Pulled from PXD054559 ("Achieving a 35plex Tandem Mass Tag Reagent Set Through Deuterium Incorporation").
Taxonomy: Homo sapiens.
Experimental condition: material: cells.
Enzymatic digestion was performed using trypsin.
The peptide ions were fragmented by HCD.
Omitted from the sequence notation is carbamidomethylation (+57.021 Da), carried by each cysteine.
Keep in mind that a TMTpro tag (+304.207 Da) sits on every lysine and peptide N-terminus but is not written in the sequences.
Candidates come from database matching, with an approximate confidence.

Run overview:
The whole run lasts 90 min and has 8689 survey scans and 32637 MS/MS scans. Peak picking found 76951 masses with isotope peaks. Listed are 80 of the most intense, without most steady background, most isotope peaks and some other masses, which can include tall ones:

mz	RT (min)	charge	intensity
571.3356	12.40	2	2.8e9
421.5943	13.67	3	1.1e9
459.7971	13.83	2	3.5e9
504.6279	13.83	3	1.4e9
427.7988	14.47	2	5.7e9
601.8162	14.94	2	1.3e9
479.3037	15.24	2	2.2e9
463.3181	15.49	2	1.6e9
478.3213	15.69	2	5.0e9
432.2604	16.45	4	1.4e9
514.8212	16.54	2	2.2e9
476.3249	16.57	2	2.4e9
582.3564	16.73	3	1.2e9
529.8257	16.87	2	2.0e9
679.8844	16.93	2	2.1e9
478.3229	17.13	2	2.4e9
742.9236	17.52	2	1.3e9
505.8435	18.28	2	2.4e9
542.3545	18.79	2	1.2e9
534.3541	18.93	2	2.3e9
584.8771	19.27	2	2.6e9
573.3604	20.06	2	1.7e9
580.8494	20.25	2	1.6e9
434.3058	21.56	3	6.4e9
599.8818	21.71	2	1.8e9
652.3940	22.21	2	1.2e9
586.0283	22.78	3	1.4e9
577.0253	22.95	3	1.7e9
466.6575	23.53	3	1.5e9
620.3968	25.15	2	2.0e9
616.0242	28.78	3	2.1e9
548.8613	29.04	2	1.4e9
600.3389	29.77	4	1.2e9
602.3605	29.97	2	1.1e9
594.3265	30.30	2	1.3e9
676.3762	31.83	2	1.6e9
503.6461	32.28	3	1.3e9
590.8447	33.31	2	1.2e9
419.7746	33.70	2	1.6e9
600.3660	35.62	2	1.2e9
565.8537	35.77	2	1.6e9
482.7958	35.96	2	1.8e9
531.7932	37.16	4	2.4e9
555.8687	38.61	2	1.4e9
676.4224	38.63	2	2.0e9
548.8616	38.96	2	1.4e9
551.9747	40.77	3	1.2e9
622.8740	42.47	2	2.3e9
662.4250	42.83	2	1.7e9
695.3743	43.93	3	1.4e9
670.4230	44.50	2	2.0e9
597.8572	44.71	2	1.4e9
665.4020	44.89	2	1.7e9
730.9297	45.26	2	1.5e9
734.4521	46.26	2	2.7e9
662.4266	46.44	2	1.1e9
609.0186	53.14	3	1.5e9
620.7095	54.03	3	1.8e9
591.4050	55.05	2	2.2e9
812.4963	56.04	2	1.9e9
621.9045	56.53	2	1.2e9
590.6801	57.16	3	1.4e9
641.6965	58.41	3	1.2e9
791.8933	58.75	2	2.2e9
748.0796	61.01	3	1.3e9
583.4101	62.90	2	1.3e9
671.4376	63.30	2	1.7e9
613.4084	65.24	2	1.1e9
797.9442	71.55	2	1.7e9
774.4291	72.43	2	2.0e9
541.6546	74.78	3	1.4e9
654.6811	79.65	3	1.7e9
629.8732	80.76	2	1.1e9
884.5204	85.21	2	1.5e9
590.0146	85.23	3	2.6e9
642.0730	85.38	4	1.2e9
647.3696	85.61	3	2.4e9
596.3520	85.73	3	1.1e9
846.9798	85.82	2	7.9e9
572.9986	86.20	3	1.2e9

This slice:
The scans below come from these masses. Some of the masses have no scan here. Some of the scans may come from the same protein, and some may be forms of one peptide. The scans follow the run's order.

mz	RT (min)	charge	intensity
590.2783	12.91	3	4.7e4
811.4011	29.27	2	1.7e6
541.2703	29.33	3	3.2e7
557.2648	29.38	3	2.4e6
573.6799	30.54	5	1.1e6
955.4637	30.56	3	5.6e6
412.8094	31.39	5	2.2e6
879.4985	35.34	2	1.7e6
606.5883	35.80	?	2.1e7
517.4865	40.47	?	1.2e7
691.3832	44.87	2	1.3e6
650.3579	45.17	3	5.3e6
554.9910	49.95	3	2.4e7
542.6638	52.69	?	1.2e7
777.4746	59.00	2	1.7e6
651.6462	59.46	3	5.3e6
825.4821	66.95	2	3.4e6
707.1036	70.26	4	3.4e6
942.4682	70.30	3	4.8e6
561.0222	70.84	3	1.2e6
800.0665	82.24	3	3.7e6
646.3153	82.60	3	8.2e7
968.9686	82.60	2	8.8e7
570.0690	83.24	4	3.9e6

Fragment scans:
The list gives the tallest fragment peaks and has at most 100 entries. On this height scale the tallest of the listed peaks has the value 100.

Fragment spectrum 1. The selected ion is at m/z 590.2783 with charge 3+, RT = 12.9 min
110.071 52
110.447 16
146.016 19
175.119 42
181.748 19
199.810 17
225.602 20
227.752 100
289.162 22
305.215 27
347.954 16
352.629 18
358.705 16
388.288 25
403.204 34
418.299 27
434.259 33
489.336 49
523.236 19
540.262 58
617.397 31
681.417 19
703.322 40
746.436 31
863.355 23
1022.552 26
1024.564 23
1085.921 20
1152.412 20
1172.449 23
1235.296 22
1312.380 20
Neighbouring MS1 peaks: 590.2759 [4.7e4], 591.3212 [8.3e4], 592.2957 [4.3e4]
Best match: LAQECCYHNNR
Estimated probability: 99%
Protein: Integrator complex subunit 7 (INTS7, Q9NVH2)
Identified fragments: {"175.119": "y(1)+", "289.162": "y(2)+", "403.204": "y(3)+", "540.262": "y(4)+", "703.322": "y(5)+", "863.355": "y(6)+", "1152.412": "y(8)+", "418.299": "b(1)+", "489.336": "b(2)+", "617.397": "b(3)+", "746.436": "b(4)+", "523.236": "y(4)-NH3+", "110.071": "immonium H", "305.215": "cleaved tag"}

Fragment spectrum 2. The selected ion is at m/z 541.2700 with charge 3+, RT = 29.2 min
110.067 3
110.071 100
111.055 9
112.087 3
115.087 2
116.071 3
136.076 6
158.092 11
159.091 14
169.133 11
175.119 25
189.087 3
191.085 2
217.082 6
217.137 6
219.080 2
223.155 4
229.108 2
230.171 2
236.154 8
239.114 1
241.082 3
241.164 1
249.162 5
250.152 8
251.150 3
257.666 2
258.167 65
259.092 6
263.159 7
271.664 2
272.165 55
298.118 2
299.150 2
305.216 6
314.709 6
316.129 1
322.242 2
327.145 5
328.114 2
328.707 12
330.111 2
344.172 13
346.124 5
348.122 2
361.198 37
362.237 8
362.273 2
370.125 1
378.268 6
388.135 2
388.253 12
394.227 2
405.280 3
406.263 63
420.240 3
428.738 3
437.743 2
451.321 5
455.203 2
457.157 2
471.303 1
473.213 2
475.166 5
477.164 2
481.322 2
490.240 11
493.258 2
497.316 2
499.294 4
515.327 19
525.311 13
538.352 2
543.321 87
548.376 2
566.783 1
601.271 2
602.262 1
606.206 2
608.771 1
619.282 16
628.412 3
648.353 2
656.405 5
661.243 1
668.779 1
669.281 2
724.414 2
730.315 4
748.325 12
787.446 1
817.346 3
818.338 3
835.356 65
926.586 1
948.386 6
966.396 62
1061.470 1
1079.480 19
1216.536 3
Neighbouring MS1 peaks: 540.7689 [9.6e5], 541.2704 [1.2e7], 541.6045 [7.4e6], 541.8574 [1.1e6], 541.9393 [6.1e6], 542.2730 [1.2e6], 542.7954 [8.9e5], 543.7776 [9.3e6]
Best match: THLMSEEEWR
Estimated probability: 99%
Protein: Cyclin-dependent kinases regulatory subunit 2 (CKS2, P33552)
Identified fragments: {"175.119": "y(1)+", "361.198": "y(2)+", "490.240": "y(3)+", "619.282": "y(4)+", "748.325": "y(5)+", "835.356": "y(6)+", "966.396": "y(7)+", "1079.480": "y(8)+", "1216.536": "y(9)+", "608.771": "y(9)++", "406.263": "b(1)+", "543.321": "b(2)+", "272.165": "b(2)++", "656.405": "b(3)+", "328.707": "b(3)++", "787.446": "b(4)+", "394.227": "b(4)++", "437.743": "b(5)++", "566.783": "b(7)++", "158.092": "y(1)-NH3+", "344.172": "y(2)-NH3+", "473.213": "y(3)-NH3+", "601.271": "y(4)-H2O+", "602.262": "y(4)-NH3+", "730.315": "y(5)-H2O+", "817.346": "y(6)-H2O+", "818.338": "y(6)-NH3+", "948.386": "y(7)-H2O+", "1061.470": "y(8)-H2O+", "525.311": "b(2)-H2O+", "263.159": "b(2)-H2O++", "428.738": "b(5)-H2O++", "493.258": "b(6)-H2O++", "378.268": "a(1)+", "515.327": "a(2)+", "628.412": "a(3)+", "189.087": "internal SE-CO", "191.085": "internal MS-CO", "217.082": "internal SE", "219.080": "internal MS", "223.155": "internal HL-CO", "241.082": "internal EE-H2O", "251.150": "internal HL", "259.092": "internal EE", "298.118": "internal EW-H2O", "316.129": "internal EW", "328.114": "internal SEE-H2O", "330.111": "internal MSE-H2O", "346.124": "internal SEE", "348.122": "internal MSE", "370.125": "internal EEE-H2O", "388.135": "internal EEE", "475.166": "internal SEEE", "477.164": "internal MSEE", "110.071": "immonium H", "112.087": "immonium R-NH3", "159.091": "immonium W", "305.216": "cleaved tag"}

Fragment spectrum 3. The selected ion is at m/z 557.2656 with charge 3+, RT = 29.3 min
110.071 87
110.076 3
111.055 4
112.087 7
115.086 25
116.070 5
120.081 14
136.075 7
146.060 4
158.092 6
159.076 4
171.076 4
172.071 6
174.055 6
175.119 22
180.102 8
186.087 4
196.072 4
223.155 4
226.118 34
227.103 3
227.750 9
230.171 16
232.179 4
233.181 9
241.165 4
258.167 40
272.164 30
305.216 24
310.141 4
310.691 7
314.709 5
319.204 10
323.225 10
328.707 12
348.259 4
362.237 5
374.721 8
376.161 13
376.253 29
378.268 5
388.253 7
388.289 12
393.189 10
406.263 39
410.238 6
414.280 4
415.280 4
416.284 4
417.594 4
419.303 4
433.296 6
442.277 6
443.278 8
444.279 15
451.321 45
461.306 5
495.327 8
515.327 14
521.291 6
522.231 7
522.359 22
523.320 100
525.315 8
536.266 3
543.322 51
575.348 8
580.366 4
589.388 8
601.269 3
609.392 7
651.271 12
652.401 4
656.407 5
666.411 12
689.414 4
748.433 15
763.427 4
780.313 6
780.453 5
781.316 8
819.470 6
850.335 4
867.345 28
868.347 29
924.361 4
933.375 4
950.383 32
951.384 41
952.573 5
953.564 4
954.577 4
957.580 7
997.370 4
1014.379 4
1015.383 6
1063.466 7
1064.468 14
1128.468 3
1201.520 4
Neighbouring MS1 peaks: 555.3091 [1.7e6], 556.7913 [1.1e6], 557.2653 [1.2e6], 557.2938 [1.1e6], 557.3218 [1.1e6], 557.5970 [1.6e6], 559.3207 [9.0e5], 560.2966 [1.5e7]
Compared with scan 2, this peptide measures about 47.99 Da heavier. Shared peaks include that scan's b(1)+, b(2)+, b(2)++, b(3)+, b(3)++ and y(1)+. Moved by the same mass: that scan's y(7)+ to 1014.379.
Best match: THLM[Oxidation]SEEEW[Dioxidation]R
Estimated probability: 90%
Protein: Cyclin-dependent kinases regulatory subunit 2 (CKS2, P33552)
Identified fragments: {"175.119": "y(1)+", "393.189": "y(2)+", "522.231": "y(3)+", "651.271": "y(4)+", "780.313": "y(5)+", "867.345": "y(6)+", "1014.379": "y(7)+", "406.263": "b(1)+", "543.322": "b(2)+", "272.164": "b(2)++", "656.407": "b(3)+", "328.707": "b(3)++", "158.092": "y(1)-NH3+", "376.161": "y(2)-NH3+", "950.383": "y(7)-CH4SO+", "1063.466": "y(8)-CH4SO+", "525.315": "b(2)-H2O+", "378.268": "a(1)+", "515.327": "a(2)+", "110.071": "immonium H", "112.087": "immonium R-NH3", "305.216": "cleaved tag", "868.347": "y(6)+ M+1"}

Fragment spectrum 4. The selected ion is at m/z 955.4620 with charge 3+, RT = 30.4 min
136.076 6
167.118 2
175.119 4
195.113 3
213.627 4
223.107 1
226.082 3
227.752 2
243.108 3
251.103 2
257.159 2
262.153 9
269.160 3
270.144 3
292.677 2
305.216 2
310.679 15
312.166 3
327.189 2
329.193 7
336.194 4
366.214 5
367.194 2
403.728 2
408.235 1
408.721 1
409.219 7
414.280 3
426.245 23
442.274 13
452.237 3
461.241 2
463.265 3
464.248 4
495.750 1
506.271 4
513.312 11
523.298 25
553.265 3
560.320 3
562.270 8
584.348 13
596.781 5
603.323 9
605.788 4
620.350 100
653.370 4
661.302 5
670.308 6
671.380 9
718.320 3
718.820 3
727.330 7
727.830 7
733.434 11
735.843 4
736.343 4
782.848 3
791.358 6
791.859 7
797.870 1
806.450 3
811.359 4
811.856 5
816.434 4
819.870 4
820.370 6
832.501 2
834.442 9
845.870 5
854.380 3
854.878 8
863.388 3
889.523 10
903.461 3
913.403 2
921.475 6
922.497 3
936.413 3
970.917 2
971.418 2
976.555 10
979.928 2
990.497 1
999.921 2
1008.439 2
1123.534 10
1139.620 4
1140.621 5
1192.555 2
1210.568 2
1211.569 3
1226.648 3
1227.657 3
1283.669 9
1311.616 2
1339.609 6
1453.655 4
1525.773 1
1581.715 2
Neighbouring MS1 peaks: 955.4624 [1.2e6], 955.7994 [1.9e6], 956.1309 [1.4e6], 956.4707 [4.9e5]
Best match: HAASYSSDSENQGSYSGVIPPPPGR
Estimated probability: 99%
Protein: RalBP1-associated Eps domain-containing protein 1 (REPS1, Q96D71)
Identified fragments: {"175.119": "y(1)+", "329.193": "y(3)+", "426.245": "y(4)+", "213.627": "y(4)++", "523.298": "y(5)+", "262.153": "y(5)++", "620.350": "y(6)+", "310.679": "y(6)++", "733.434": "y(7)+", "832.501": "y(8)+", "889.523": "y(9)+", "976.555": "y(10)+", "1139.620": "y(11)+", "1226.648": "y(12)+", "1283.669": "y(13)+", "1525.773": "y(15)+", "442.274": "b(1)+", "513.312": "b(2)+", "257.159": "b(2)++", "584.348": "b(3)+", "292.677": "b(3)++", "671.380": "b(4)+", "336.194": "b(4)++", "834.442": "b(5)+", "921.475": "b(6)+", "461.241": "b(6)++", "1123.534": "b(8)+", "562.270": "b(8)++", "1210.568": "b(9)+", "605.788": "b(9)++", "1339.609": "b(10)+", "670.308": "b(10)++", "1453.655": "b(11)+", "727.330": "b(11)++", "1581.715": "b(12)+", "791.358": "b(12)++", "819.870": "b(13)++", "863.388": "b(14)++", "312.166": "y(3)-NH3+", "408.235": "y(4)-H2O+", "409.219": "y(4)-NH3+", "506.271": "y(5)-NH3+", "603.323": "y(6)-NH3+", "653.370": "b(4)-H2O+", "327.189": "b(4)-H2O++", "816.434": "b(5)-H2O+", "408.721": "b(5)-H2O++", "903.461": "b(6)-H2O+", "452.237": "b(6)-H2O++", "990.497": "b(7)-H2O+", "495.750": "b(7)-H2O++", "553.265": "b(8)-H2O++", "1192.555": "b(9)-H2O+", "596.781": "b(9)-H2O++", "661.302": "b(10)-H2O++", "718.320": "b(11)-H2O++", "718.820": "b(11)-NH3++", "782.848": "b(12)-NH3++", "811.359": "b(13)-NH3++", "854.380": "b(14)-H2O++", "854.878": "b(14)-NH3++", "979.928": "b(16)-NH3++", "1008.439": "b(17)-NH3++", "1211.569": "b(21)-NH3++", "414.280": "a(1)+", "806.450": "a(5)+", "1311.616": "a(10)+", "167.118": "internal PP-CO", "195.113": "internal PP", "223.107": "internal SY-CO", "243.108": "internal NQ", "251.103": "internal SY", "136.076": "immonium Y", "305.216": "cleaved tag", "727.830": "b(11)++ M+1", "791.859": "b(12)++ M+1", "811.856": "b(13)-NH3++ M+1", "820.370": "b(13)++ M+1", "1140.621": "y(11)+ M+1", "1227.657": "y(12)+ M+1"}

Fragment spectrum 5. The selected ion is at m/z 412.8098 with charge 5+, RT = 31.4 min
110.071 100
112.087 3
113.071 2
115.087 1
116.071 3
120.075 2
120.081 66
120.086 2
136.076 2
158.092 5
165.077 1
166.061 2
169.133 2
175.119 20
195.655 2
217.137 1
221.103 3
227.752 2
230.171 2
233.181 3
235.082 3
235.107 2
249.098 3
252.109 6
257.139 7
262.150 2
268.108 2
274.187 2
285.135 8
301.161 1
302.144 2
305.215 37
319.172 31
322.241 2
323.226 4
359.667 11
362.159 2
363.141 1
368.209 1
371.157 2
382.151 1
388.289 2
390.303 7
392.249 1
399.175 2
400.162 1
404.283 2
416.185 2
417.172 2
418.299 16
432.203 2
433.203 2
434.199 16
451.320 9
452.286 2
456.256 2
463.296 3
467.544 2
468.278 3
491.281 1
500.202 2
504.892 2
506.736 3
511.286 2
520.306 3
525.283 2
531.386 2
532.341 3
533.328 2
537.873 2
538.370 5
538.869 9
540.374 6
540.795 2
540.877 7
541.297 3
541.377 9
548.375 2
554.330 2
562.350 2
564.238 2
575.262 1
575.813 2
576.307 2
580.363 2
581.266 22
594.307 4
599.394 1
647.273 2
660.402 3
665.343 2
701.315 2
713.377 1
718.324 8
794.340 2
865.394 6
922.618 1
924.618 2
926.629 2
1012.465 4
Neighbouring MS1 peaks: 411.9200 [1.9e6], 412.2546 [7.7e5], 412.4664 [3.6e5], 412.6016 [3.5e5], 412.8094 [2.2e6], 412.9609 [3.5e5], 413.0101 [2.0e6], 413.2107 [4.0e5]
Best match: LNQHNHFFHFDGSR
Estimated probability: 99%
Protein: E3 ubiquitin-protein ligase AMFR (AMFR, Q9UKV5)
Identified fragments: {"175.119": "y(1)+", "262.150": "y(2)+", "319.172": "y(3)+", "434.199": "y(4)+", "581.266": "y(5)+", "718.324": "y(6)+", "359.667": "y(6)++", "865.394": "y(7)+", "433.203": "y(7)++", "1012.465": "y(8)+", "506.736": "y(8)++", "575.262": "y(9)++", "467.544": "y(11)+++", "418.299": "b(1)+", "532.341": "b(2)+", "660.402": "b(3)+", "456.256": "b(5)++", "158.092": "y(1)-NH3+", "301.161": "y(3)-H2O+", "302.144": "y(3)-NH3+", "416.185": "y(4)-H2O+", "417.172": "y(4)-NH3+", "564.238": "y(5)-NH3+", "390.303": "a(1)+", "252.109": "internal HN", "257.139": "internal HF-CO", "285.135": "internal HF", "399.175": "internal NHF", "400.162": "internal HFD", "432.203": "internal HFF", "110.071": "immonium H", "112.087": "immonium R-NH3", "120.081": "immonium F", "305.215": "cleaved tag"}

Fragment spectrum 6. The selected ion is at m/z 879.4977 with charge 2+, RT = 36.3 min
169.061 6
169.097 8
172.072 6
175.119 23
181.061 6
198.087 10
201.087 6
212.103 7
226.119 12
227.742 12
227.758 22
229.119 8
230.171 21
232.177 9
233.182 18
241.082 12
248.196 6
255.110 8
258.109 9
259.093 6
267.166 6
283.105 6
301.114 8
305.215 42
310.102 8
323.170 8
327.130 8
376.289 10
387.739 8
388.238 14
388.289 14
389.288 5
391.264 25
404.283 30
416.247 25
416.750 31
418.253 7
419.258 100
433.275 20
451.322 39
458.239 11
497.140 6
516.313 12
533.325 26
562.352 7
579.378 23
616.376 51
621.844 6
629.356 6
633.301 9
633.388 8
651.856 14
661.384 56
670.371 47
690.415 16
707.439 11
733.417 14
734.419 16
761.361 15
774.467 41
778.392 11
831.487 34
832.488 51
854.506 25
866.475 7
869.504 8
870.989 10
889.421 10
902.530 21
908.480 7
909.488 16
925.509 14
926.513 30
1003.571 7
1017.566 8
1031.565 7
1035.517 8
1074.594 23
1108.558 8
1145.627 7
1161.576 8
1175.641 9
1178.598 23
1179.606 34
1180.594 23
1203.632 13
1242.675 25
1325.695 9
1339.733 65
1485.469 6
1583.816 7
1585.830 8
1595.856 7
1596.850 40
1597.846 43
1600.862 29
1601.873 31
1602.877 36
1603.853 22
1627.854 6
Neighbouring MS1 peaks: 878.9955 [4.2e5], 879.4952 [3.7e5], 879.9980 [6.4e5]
Best match: NPPAGYFQQK
Estimated probability: 99%
Protein: DENN domain-containing protein 2D (DENND2D, Q9H6A0)
Identified fragments: {"451.322": "y(1)+", "579.378": "y(2)+", "707.439": "y(3)+", "854.506": "y(4)+", "1017.566": "y(5)+", "1074.594": "y(6)+", "1145.627": "y(7)+", "1242.675": "y(8)+", "621.844": "y(8)++", "1339.733": "y(9)+", "670.371": "y(9)++", "419.258": "b(1)+", "516.313": "b(2)+", "1179.606": "b(8)+", "562.352": "y(2)-NH3+", "690.415": "y(3)-NH3+", "391.264": "a(1)+", "870.989": "p-NH3++", "226.119": "internal PAG", "323.170": "internal PPAG", "633.301": "internal PPAGYF", "305.215": "cleaved tag"}

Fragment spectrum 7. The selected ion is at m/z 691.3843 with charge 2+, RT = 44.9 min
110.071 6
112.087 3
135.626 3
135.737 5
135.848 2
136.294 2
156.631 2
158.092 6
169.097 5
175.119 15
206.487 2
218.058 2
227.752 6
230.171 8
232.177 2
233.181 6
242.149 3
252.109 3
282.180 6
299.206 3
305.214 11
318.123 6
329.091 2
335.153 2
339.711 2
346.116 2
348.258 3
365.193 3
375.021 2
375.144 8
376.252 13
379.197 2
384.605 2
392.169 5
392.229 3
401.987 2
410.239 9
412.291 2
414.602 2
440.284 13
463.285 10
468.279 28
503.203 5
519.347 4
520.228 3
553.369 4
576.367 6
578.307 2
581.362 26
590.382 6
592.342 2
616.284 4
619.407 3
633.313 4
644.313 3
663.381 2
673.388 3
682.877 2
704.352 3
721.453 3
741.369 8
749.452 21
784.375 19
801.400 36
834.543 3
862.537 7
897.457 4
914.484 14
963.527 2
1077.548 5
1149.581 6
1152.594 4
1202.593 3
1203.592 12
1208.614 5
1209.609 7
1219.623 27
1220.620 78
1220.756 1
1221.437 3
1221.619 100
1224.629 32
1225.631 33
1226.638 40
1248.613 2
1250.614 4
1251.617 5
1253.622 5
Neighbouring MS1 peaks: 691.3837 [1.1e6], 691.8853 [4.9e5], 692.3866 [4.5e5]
Best match: YLPALQGCR
Estimated probability: 99%
Protein: Cyclin-dependent kinase 11A (CDK11A, Q9UQ88) (or a close relative)
Identified fragments: {"175.119": "y(1)+", "335.153": "y(2)+", "392.169": "y(3)+", "520.228": "y(4)+", "633.313": "y(5)+", "704.352": "y(6)+", "801.400": "y(7)+", "914.484": "y(8)+", "468.279": "b(1)+", "581.362": "b(2)+", "749.452": "b(4)+", "862.537": "b(5)+", "158.092": "y(1)-NH3+", "318.123": "y(2)-NH3+", "375.144": "y(3)-NH3+", "503.203": "y(4)-NH3+", "252.109": "y(4)-NH3++", "616.284": "y(5)-NH3+", "784.375": "y(7)-NH3+", "897.457": "y(8)-NH3+", "440.284": "a(1)+", "553.369": "a(2)+", "721.453": "a(4)+", "834.543": "a(5)+", "682.877": "p-NH3++", "282.180": "internal LPA", "346.116": "internal QGC", "410.239": "internal PALQ", "112.087": "immonium R-NH3", "305.214": "cleaved tag"}

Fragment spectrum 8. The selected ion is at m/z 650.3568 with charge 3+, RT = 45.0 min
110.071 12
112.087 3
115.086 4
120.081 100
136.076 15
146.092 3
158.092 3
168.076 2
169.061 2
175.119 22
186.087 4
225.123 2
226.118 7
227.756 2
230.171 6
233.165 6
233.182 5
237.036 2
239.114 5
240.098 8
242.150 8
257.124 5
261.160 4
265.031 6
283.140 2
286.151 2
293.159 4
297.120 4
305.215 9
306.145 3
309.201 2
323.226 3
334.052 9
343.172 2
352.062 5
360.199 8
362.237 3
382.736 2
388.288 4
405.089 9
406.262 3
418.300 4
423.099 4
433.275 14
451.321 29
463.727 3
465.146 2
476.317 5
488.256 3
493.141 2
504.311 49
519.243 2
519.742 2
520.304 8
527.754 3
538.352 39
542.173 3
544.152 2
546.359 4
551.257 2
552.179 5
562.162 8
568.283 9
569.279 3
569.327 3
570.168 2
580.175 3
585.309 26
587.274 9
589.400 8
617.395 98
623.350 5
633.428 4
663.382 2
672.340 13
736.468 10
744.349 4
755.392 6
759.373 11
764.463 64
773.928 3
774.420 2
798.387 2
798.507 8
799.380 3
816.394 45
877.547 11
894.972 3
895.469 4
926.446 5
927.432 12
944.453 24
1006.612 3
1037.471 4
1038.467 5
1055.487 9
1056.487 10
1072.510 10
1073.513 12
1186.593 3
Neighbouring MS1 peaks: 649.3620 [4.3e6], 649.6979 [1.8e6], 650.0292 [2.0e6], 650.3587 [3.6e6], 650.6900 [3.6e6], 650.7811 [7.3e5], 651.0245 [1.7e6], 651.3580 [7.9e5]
Best match: GAALFLQQGSSPQGQR
Estimated probability: 99%
Protein: Protein phosphatase Slingshot homolog 1 (SSH1, Q8WYL5)
Identified fragments: {"175.119": "y(1)+", "360.199": "y(3)+", "488.256": "y(4)+", "585.309": "y(5)+", "293.159": "y(5)++", "672.340": "y(6)+", "759.373": "y(7)+", "816.394": "y(8)+", "944.453": "y(9)+", "1072.510": "y(10)+", "362.237": "b(1)+", "433.275": "b(2)+", "504.311": "b(3)+", "617.395": "b(4)+", "764.463": "b(5)+", "877.547": "b(6)+", "158.092": "y(1)-NH3+", "286.151": "y(2)-NH3+", "343.172": "y(3)-NH3+", "568.283": "y(5)-NH3+", "798.387": "y(8)-H2O+", "926.446": "y(9)-H2O+", "927.432": "y(9)-NH3+", "463.727": "y(9)-H2O++", "1055.487": "y(10)-NH3+", "527.754": "y(10)-H2O++", "476.317": "a(3)+", "589.400": "a(4)+", "736.468": "a(5)+", "186.087": "internal QG", "226.118": "internal PQ", "233.165": "internal LF-CO", "242.150": "internal LQ", "257.124": "internal QQ", "261.160": "internal LF", "283.140": "internal PQG", "112.087": "immonium R-NH3", "120.081": "immonium F", "305.215": "cleaved tag", "1056.487": "y(10)-NH3+ M+1", "1073.513": "y(10)+ M+1"}

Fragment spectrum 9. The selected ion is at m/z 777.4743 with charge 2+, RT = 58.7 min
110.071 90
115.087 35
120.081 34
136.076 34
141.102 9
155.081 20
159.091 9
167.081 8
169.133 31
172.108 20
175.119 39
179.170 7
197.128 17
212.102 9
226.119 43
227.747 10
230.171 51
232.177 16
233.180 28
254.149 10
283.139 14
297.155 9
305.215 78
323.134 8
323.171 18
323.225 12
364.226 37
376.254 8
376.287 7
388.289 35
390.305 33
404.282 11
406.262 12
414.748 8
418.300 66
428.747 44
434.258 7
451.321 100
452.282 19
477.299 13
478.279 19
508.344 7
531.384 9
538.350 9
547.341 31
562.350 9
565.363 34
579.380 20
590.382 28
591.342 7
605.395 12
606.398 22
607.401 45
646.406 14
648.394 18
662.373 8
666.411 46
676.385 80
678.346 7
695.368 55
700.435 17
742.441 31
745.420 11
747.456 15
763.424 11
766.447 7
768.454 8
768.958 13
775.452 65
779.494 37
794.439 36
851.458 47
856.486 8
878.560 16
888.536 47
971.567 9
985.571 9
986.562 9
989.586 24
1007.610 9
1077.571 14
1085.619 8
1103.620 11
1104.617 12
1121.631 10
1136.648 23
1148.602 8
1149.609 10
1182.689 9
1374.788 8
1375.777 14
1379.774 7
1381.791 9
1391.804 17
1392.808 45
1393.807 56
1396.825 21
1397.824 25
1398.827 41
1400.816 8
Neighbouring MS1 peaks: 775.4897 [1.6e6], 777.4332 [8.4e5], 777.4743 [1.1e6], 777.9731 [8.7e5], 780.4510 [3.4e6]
Best match: LEEVLTNK
Estimated probability: 99%
Protein: Glutathione S-transferase omega-1 (GSTO1, P78417)
Identified fragments: {"451.321": "y(1)+", "565.363": "y(2)+", "666.411": "y(3)+", "779.494": "y(4)+", "878.560": "y(5)+", "1007.610": "y(6)+", "1136.648": "y(7)+", "418.300": "b(1)+", "547.341": "b(2)+", "676.385": "b(3)+", "775.452": "b(4)+", "888.536": "b(5)+", "989.586": "b(6)+", "1103.620": "b(7)+", "971.567": "b(6)-H2O+", "1085.619": "b(7)-H2O+", "390.305": "a(1)+", "648.394": "a(3)+", "747.456": "a(4)+", "768.958": "p-NH3++", "305.215": "cleaved tag", "1104.617": "b(7)+ M+1"}

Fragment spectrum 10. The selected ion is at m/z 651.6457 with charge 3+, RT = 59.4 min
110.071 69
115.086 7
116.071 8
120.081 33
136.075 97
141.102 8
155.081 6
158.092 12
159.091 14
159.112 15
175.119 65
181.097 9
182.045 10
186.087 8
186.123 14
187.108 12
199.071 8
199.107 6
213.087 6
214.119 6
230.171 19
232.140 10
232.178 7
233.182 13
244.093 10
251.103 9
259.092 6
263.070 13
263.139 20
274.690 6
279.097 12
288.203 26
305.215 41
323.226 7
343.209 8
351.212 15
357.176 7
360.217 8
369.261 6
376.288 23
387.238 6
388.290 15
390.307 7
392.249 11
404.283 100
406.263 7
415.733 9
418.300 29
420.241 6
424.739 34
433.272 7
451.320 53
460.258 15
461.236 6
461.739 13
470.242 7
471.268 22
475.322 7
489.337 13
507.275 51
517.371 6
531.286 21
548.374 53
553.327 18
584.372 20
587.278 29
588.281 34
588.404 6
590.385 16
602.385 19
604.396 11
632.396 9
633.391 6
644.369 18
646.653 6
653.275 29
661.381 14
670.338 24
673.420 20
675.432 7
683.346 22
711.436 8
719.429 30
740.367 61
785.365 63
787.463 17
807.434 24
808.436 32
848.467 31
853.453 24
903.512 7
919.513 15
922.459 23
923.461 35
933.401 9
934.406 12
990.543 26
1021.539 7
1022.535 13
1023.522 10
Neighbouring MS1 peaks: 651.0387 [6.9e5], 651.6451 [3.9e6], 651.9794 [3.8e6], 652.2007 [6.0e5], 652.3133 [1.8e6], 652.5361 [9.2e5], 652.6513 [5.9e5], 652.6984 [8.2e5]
Best match: SDYDM[Oxidation]VDYLNELR
Estimated probability: 99%
Protein: Importin subunit beta-1 (KPNB1, Q14974)
Identified fragments: {"175.119": "y(1)+", "288.203": "y(2)+", "531.286": "y(4)+", "644.369": "y(5)+", "807.434": "y(6)+", "922.459": "y(7)+", "461.739": "y(7)++", "1021.539": "y(8)+", "392.249": "b(1)+", "507.275": "b(2)+", "670.338": "b(3)+", "785.365": "b(4)+", "158.092": "y(1)-NH3+", "357.176": "internal LNE", "136.075": "immonium Y", "305.215": "cleaved tag"}

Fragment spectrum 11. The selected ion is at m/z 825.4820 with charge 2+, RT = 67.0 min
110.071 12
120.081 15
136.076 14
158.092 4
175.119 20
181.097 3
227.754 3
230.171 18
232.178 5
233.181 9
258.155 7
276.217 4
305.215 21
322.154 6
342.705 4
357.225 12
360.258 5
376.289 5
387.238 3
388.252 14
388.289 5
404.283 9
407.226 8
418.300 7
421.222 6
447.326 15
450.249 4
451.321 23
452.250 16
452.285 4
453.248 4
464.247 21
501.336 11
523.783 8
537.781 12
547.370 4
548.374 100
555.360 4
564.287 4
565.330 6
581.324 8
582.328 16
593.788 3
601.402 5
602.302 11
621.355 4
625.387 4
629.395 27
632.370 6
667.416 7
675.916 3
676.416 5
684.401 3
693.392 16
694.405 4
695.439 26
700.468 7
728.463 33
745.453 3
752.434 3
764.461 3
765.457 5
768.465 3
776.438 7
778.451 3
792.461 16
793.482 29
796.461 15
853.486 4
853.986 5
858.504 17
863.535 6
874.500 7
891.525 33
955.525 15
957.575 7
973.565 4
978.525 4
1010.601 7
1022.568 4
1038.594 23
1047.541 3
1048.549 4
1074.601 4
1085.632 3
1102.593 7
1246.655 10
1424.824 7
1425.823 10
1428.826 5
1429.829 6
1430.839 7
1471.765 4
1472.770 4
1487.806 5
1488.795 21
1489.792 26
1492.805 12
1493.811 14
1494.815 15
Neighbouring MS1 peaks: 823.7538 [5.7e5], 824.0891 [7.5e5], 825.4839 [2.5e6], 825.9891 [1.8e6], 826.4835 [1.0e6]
Best match: M[Oxidation]IQVYFPK
Estimated probability: 99%
Protein: Small ribosomal subunit protein mS22 (MRPS22, P82650)
Identified fragments: {"451.321": "y(1)+", "548.374": "y(2)+", "695.439": "y(3)+", "858.504": "y(4)+", "957.575": "y(5)+", "1085.632": "y(6)+", "452.250": "b(1)+", "565.330": "b(2)+", "693.392": "b(3)+", "792.461": "b(4)+", "955.525": "b(5)+", "1102.593": "b(6)+", "501.336": "b(2)-CH4SO+", "629.395": "b(3)-CH4SO+", "728.463": "b(4)-CH4SO+", "891.525": "b(5)-CH4SO+", "1038.594": "b(6)-CH4SO+", "764.461": "a(4)+", "1074.601": "a(6)+", "793.482": "p-CH4SO++", "120.081": "immonium F", "136.076": "immonium Y", "305.215": "cleaved tag"}

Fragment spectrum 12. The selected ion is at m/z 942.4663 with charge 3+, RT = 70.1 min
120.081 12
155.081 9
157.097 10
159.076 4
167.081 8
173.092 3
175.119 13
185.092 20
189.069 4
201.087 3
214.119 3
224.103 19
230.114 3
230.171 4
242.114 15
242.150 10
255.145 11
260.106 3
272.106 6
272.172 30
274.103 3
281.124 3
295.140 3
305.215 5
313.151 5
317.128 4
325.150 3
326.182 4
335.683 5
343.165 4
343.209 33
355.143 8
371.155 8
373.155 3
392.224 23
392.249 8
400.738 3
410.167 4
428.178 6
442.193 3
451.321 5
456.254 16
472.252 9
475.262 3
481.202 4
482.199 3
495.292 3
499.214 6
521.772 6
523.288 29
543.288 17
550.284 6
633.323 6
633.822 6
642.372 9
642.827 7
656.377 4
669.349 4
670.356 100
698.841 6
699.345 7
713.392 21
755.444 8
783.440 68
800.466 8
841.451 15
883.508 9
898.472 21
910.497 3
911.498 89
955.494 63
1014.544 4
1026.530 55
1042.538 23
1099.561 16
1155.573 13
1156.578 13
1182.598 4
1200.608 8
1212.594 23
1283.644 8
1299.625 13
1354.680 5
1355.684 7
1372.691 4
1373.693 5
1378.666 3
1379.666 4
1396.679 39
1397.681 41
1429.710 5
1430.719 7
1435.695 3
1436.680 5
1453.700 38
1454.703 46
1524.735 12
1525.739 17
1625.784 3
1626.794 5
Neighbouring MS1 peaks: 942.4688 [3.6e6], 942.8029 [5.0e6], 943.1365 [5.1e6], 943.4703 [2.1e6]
Best match: SMFLQMGTTAGPSGEAGGGAGLAEAPR
Estimated probability: 99%
Protein: Neurabin-2 (PPP1R9B, Q96SB3)
Identified fragments: {"175.119": "y(1)+", "272.172": "y(2)+", "343.209": "y(3)+", "472.252": "y(4)+", "543.288": "y(5)+", "656.377": "y(6)+", "713.392": "y(7)+", "841.451": "y(9)+", "898.472": "y(10)+", "955.494": "y(11)+", "1026.530": "y(12)+", "1155.573": "y(13)+", "1212.594": "y(14)+", "1299.625": "y(15)+", "1396.679": "y(16)+", "698.841": "y(16)++", "1453.700": "y(17)+", "1524.735": "y(18)+", "1625.784": "y(19)+", "392.249": "b(1)+", "523.288": "b(2)+", "670.356": "b(3)+", "783.440": "b(4)+", "911.498": "b(5)+", "1042.538": "b(6)+", "1099.561": "b(7)+", "1200.608": "b(8)+", "1372.691": "b(10)+", "1429.710": "b(11)+", "255.145": "y(2)-NH3+", "326.182": "y(3)-NH3+", "1378.666": "y(16)-H2O+", "1379.666": "y(16)-NH3+", "1435.695": "y(17)-H2O+", "1436.680": "y(17)-NH3+", "1182.598": "b(8)-H2O+", "1283.644": "b(9)-H2O+", "1354.680": "b(10)-H2O+", "495.292": "a(2)+", "755.444": "a(4)+", "883.508": "a(5)+", "1014.544": "a(6)+", "155.081": "internal GP", "157.097": "internal PS-CO", "159.076": "internal GT", "167.081": "internal PS-H2O", "173.092": "internal TA", "185.092": "internal PS", "189.069": "internal MG", "201.087": "internal EA", "224.103": "internal GPS-H2O", "230.114": "internal TAG", "242.114": "internal GPS", "242.150": "internal LQ", "260.106": "internal QM", "274.103": "internal SGE", "313.151": "internal AGPS", "317.128": "internal QMG", "371.155": "internal PSGE", "442.193": "internal PSGEA", "499.214": "internal PSGEAG", "120.081": "immonium F", "305.215": "cleaved tag", "699.345": "y(16)++ M+1", "1156.578": "y(13)+ M+1", "1355.684": "b(10)-H2O+ M+1", "1373.693": "b(10)+ M+1", "1397.681": "y(16)+ M+1", "1430.719": "b(11)+ M+1", "1454.703": "y(17)+ M+1", "1525.739": "y(18)+ M+1", "1626.794": "y(19)+ M+1"}

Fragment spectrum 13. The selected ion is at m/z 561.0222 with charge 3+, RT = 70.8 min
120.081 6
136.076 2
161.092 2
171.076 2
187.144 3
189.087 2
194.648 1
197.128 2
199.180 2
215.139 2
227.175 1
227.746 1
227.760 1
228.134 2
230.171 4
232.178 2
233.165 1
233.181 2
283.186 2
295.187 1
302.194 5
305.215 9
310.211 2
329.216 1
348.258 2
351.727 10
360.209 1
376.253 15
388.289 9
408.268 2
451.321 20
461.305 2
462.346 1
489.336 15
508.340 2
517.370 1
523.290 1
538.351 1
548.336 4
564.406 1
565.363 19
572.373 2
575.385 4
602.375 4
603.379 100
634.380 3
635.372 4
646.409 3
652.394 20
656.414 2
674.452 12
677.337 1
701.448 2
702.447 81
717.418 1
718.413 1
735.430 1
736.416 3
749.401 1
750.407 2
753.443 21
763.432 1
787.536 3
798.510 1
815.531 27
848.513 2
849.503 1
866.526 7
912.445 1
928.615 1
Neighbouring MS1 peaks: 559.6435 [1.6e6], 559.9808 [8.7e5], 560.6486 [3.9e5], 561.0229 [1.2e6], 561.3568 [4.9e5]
Best match: ALNVLLTSNK
Estimated probability: 99%
Protein: Tudor domain-containing protein 3 (TDRD3, Q9H7E2)
Identified fragments: {"451.321": "y(1)+", "565.363": "y(2)+", "283.186": "y(2)++", "652.394": "y(3)+", "753.443": "y(4)+", "866.526": "y(5)+", "376.253": "b(1)+", "489.336": "b(2)+", "603.379": "b(3)+", "702.447": "b(4)+", "815.531": "b(5)+", "928.615": "b(6)+", "548.336": "y(2)-NH3+", "634.380": "y(3)-H2O+", "635.372": "y(3)-NH3+", "735.430": "y(4)-H2O+", "736.416": "y(4)-NH3+", "848.513": "y(5)-H2O+", "849.503": "y(5)-NH3+", "798.510": "b(5)-NH3+", "348.258": "a(1)+", "575.385": "a(3)+", "674.452": "a(4)+", "787.536": "a(5)+", "161.092": "internal TS-CO", "171.076": "internal TS-H2O", "187.144": "internal LT-CO", "189.087": "internal TS", "197.128": "internal LT-H2O", "199.180": "internal LL-CO", "215.139": "internal LT", "227.175": "internal LL", "228.134": "internal LN", "305.215": "cleaved tag"}

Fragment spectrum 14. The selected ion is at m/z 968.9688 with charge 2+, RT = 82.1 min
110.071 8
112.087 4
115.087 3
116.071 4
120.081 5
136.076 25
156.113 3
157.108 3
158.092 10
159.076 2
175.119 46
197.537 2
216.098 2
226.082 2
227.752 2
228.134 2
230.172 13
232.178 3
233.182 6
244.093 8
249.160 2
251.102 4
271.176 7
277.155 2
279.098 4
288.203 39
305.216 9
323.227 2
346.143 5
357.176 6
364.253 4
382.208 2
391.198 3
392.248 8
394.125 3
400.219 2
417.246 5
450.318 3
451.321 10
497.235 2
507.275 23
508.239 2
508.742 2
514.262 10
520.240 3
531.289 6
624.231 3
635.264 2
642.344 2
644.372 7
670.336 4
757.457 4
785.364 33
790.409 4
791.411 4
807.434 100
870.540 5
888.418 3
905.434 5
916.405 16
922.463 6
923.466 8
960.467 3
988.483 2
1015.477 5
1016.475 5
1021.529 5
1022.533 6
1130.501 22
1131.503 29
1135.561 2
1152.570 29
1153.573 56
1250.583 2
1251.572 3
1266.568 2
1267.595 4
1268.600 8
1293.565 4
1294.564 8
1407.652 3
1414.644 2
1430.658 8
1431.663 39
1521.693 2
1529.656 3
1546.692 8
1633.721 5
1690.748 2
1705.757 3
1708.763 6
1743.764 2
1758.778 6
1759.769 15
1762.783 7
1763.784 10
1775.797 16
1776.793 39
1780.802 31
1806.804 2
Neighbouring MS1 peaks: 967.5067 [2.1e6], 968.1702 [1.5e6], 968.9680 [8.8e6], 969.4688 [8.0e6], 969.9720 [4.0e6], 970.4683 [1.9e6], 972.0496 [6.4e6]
Against scan 10, the neutral mass is about 15.99 Da lighter. The peaks in common include that scan's b(4)+, y(1)+, y(2)+, y(4)+, y(5)+, y(6)+, y(7)+ and y(8)+.
Best match: SDYDMVDYLNELR
Estimated probability: 99%
Protein: Importin subunit beta-1 (KPNB1, Q14974)
Identified fragments: {"175.119": "y(1)+", "288.203": "y(2)+", "417.246": "y(3)+", "531.289": "y(4)+", "644.372": "y(5)+", "807.434": "y(6)+", "922.463": "y(7)+", "1021.529": "y(8)+", "1152.570": "y(9)+", "1267.595": "y(10)+", "1430.658": "y(11)+", "392.248": "b(1)+", "507.275": "b(2)+", "670.336": "b(3)+", "785.364": "b(4)+", "916.405": "b(5)+", "1015.477": "b(6)+", "1130.501": "b(7)+", "1293.565": "b(8)+", "157.108": "y(1)-H2O+", "158.092": "y(1)-NH3+", "271.176": "y(2)-NH3+", "400.219": "y(3)-NH3+", "514.262": "y(4)-NH3+", "790.409": "y(6)-NH3+", "905.434": "y(7)-NH3+", "1250.583": "y(10)-NH3+", "364.253": "a(1)+", "642.344": "a(3)+", "216.098": "internal NE-CO", "226.082": "internal NE-H2O", "228.134": "internal LN", "244.093": "internal NE", "249.160": "internal YL-CO", "251.102": "internal DY-CO", "277.155": "internal YL", "279.098": "internal DY", "346.143": "internal DMV", "357.176": "internal LNE", "391.198": "internal YLN", "394.125": "internal DYD", "520.240": "internal YLNE", "112.087": "immonium R-NH3", "136.076": "immonium Y", "305.216": "cleaved tag", "791.411": "y(6)-NH3+ M+1", "1016.475": "b(6)+ M+1", "1131.503": "b(7)+ M+1"}

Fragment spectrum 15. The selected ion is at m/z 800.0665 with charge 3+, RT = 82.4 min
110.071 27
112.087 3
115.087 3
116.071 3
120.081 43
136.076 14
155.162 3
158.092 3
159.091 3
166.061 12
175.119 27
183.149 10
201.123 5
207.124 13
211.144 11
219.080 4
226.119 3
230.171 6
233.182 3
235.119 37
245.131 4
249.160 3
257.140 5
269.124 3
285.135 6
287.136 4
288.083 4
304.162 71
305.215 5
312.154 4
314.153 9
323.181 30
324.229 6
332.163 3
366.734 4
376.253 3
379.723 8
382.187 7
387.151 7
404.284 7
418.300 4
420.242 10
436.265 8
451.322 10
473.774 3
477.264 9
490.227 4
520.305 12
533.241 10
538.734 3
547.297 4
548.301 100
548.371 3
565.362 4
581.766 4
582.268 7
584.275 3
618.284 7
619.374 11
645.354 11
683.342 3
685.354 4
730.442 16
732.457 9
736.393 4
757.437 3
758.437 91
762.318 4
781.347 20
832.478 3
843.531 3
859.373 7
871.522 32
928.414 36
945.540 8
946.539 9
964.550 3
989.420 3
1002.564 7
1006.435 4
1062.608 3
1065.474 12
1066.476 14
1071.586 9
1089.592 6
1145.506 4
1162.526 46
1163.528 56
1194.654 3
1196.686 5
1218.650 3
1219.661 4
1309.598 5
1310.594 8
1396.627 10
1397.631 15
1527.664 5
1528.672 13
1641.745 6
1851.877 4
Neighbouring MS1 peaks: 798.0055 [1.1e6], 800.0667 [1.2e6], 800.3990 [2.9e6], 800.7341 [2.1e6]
Best match: N[Deamidated]GAPIIMSFPHFYQADER
Estimated probability: 99%
Protein: Lysosome membrane protein 2 (SCARB2, Q14108)
Identified fragments: {"175.119": "y(1)+", "304.162": "y(2)+", "490.227": "y(4)+", "618.284": "y(5)+", "781.347": "y(6)+", "928.414": "y(7)+", "1065.474": "y(8)+", "533.241": "y(8)++", "1162.526": "y(9)+", "581.766": "y(9)++", "1309.598": "y(10)+", "1396.627": "y(11)+", "1527.664": "y(12)+", "420.242": "b(1)+", "477.264": "b(2)+", "548.301": "b(3)+", "645.354": "b(4)+", "758.437": "b(5)+", "871.522": "b(6)+", "1002.564": "b(7)+", "1089.592": "b(8)+", "158.092": "y(1)-NH3+", "287.136": "y(2)-NH3+", "1145.506": "y(9)-NH3+", "1071.586": "b(8)-H2O+", "1218.650": "b(9)-H2O+", "520.305": "a(3)+", "730.442": "a(5)+", "843.531": "a(6)+", "183.149": "internal PI-CO", "207.124": "internal PH-CO", "211.144": "internal PI", "219.080": "internal MS", "226.119": "internal GAP", "235.119": "internal PH", "245.131": "internal IM", "257.140": "internal HF-CO", "285.135": "internal HF", "314.153": "internal IMS-H2O", "324.229": "internal PII", "332.163": "internal IMS", "382.187": "internal FPH", "110.071": "immonium H", "112.087": "immonium R-NH3", "120.081": "immonium F", "136.076": "immonium Y", "305.215": "cleaved tag", "1066.476": "y(8)+ M+1", "1163.528": "y(9)+ M+1", "1219.661": "b(9)-H2O+ M+1", "1310.594": "y(10)+ M+1", "1397.631": "y(11)+ M+1"}

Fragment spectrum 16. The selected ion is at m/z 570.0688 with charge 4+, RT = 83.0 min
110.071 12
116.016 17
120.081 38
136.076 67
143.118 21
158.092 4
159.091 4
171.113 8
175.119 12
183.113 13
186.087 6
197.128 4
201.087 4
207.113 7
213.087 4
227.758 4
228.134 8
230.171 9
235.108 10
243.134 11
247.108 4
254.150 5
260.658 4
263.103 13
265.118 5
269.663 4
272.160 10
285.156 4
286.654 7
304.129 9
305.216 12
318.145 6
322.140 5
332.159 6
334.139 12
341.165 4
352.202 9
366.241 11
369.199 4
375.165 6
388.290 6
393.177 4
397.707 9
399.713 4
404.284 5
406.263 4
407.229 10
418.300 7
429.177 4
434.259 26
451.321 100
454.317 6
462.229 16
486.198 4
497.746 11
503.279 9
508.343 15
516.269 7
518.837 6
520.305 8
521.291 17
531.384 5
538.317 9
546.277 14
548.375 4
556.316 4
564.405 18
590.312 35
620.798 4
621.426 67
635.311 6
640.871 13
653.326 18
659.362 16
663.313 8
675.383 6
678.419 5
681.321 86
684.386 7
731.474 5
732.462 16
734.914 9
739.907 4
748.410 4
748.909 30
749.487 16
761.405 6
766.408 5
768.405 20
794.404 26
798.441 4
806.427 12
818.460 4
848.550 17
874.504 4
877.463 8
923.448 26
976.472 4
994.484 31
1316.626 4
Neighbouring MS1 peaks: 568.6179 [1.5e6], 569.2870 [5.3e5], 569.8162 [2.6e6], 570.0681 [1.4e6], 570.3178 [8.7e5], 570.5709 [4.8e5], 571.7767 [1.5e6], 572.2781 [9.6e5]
Best match: ESCLEAYTGIVQGLK selected as M+1
Estimated probability: 99%
Protein: Importin subunit beta-1 (KPNB1, Q14974)
Identified fragments: {"451.321": "y(1)+", "564.405": "y(2)+", "621.426": "y(3)+", "749.487": "y(4)+", "848.550": "y(5)+", "434.259": "b(1)+", "521.291": "b(2)+", "681.321": "b(3)+", "794.404": "b(4)+", "923.448": "b(5)+", "994.484": "b(6)+", "731.474": "y(4)-H2O+", "732.462": "y(4)-NH3+", "503.279": "b(2)-H2O+", "663.313": "b(3)-H2O+", "976.472": "b(6)-H2O+", "406.263": "a(1)+", "653.326": "a(3)+", "766.408": "a(4)+", "143.118": "internal GI-CO", "158.092": "internal QG-CO", "171.113": "internal GI", "186.087": "internal QG", "201.087": "internal EA", "207.113": "internal AY-CO", "228.134": "internal VQ", "235.108": "internal AY", "243.134": "internal LE", "247.108": "internal YT-H2O", "254.150": "internal TGI-H2O", "265.118": "internal YT", "272.160": "internal TGI", "285.156": "internal VQG", "304.129": "internal YTG-H2O", "322.140": "internal YTG", "393.177": "internal AYTG", "136.076": "immonium Y", "305.216": "cleaved tag"}

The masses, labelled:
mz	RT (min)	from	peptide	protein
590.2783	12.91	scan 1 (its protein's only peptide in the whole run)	LAQECCYHNNR	INTS7 (rests on one peptide)
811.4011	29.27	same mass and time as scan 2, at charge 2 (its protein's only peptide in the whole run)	THLMSEEEWR	CKS2 (rests on one peptide)
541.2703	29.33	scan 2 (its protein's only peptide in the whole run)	THLMSEEEWR	CKS2 (rests on one peptide)
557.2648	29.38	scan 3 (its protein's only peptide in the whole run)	THLM[Oxidation]SEEEW[Dioxidation]R	CKS2 (rests on one peptide)
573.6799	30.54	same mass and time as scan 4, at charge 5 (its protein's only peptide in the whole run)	HAASYSSDSENQGSYSGVIPPPPGR	REPS1 (rests on one peptide)
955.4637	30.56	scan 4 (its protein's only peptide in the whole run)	HAASYSSDSENQGSYSGVIPPPPGR	REPS1 (rests on one peptide)
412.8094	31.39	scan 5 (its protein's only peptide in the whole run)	LNQHNHFFHFDGSR	AMFR (rests on one peptide)
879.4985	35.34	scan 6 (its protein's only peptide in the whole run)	NPPAGYFQQK	DENND2D (rests on one peptide)
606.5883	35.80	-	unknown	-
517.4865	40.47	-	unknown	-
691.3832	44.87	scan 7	YLPALQGCR	CDK11A (or a close relative)
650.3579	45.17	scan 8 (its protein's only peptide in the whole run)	GAALFLQQGSSPQGQR	SSH1 (rests on one peptide)
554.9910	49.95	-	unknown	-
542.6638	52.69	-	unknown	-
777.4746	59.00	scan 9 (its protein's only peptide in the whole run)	LEEVLTNK	GSTO1 (rests on one peptide)
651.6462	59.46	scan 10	SDYDM[Oxidation]VDYLNELR	KPNB1
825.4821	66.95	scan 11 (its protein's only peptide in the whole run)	M[Oxidation]IQVYFPK	MRPS22 (rests on one peptide)
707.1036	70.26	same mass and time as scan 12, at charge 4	SMFLQMGTTAGPSGEAGGGAGLAEAPR	PPP1R9B
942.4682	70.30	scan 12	SMFLQMGTTAGPSGEAGGGAGLAEAPR	PPP1R9B
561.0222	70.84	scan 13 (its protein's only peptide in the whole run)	ALNVLLTSNK	TDRD3 (rests on one peptide)
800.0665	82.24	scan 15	N[Deamidated]GAPIIMSFPHFYQADER	SCARB2
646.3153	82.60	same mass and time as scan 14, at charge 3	SDYDMVDYLNELR	KPNB1
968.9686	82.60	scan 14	SDYDMVDYLNELR	KPNB1
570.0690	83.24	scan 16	ESCLEAYTGIVQGLK selected as M+1	KPNB1

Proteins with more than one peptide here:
- Scans 10, 14 and 16: 2 peptides of Importin subunit beta-1 (KPNB1, Q14974). These scans cover residues 750-777 of its 876 residues.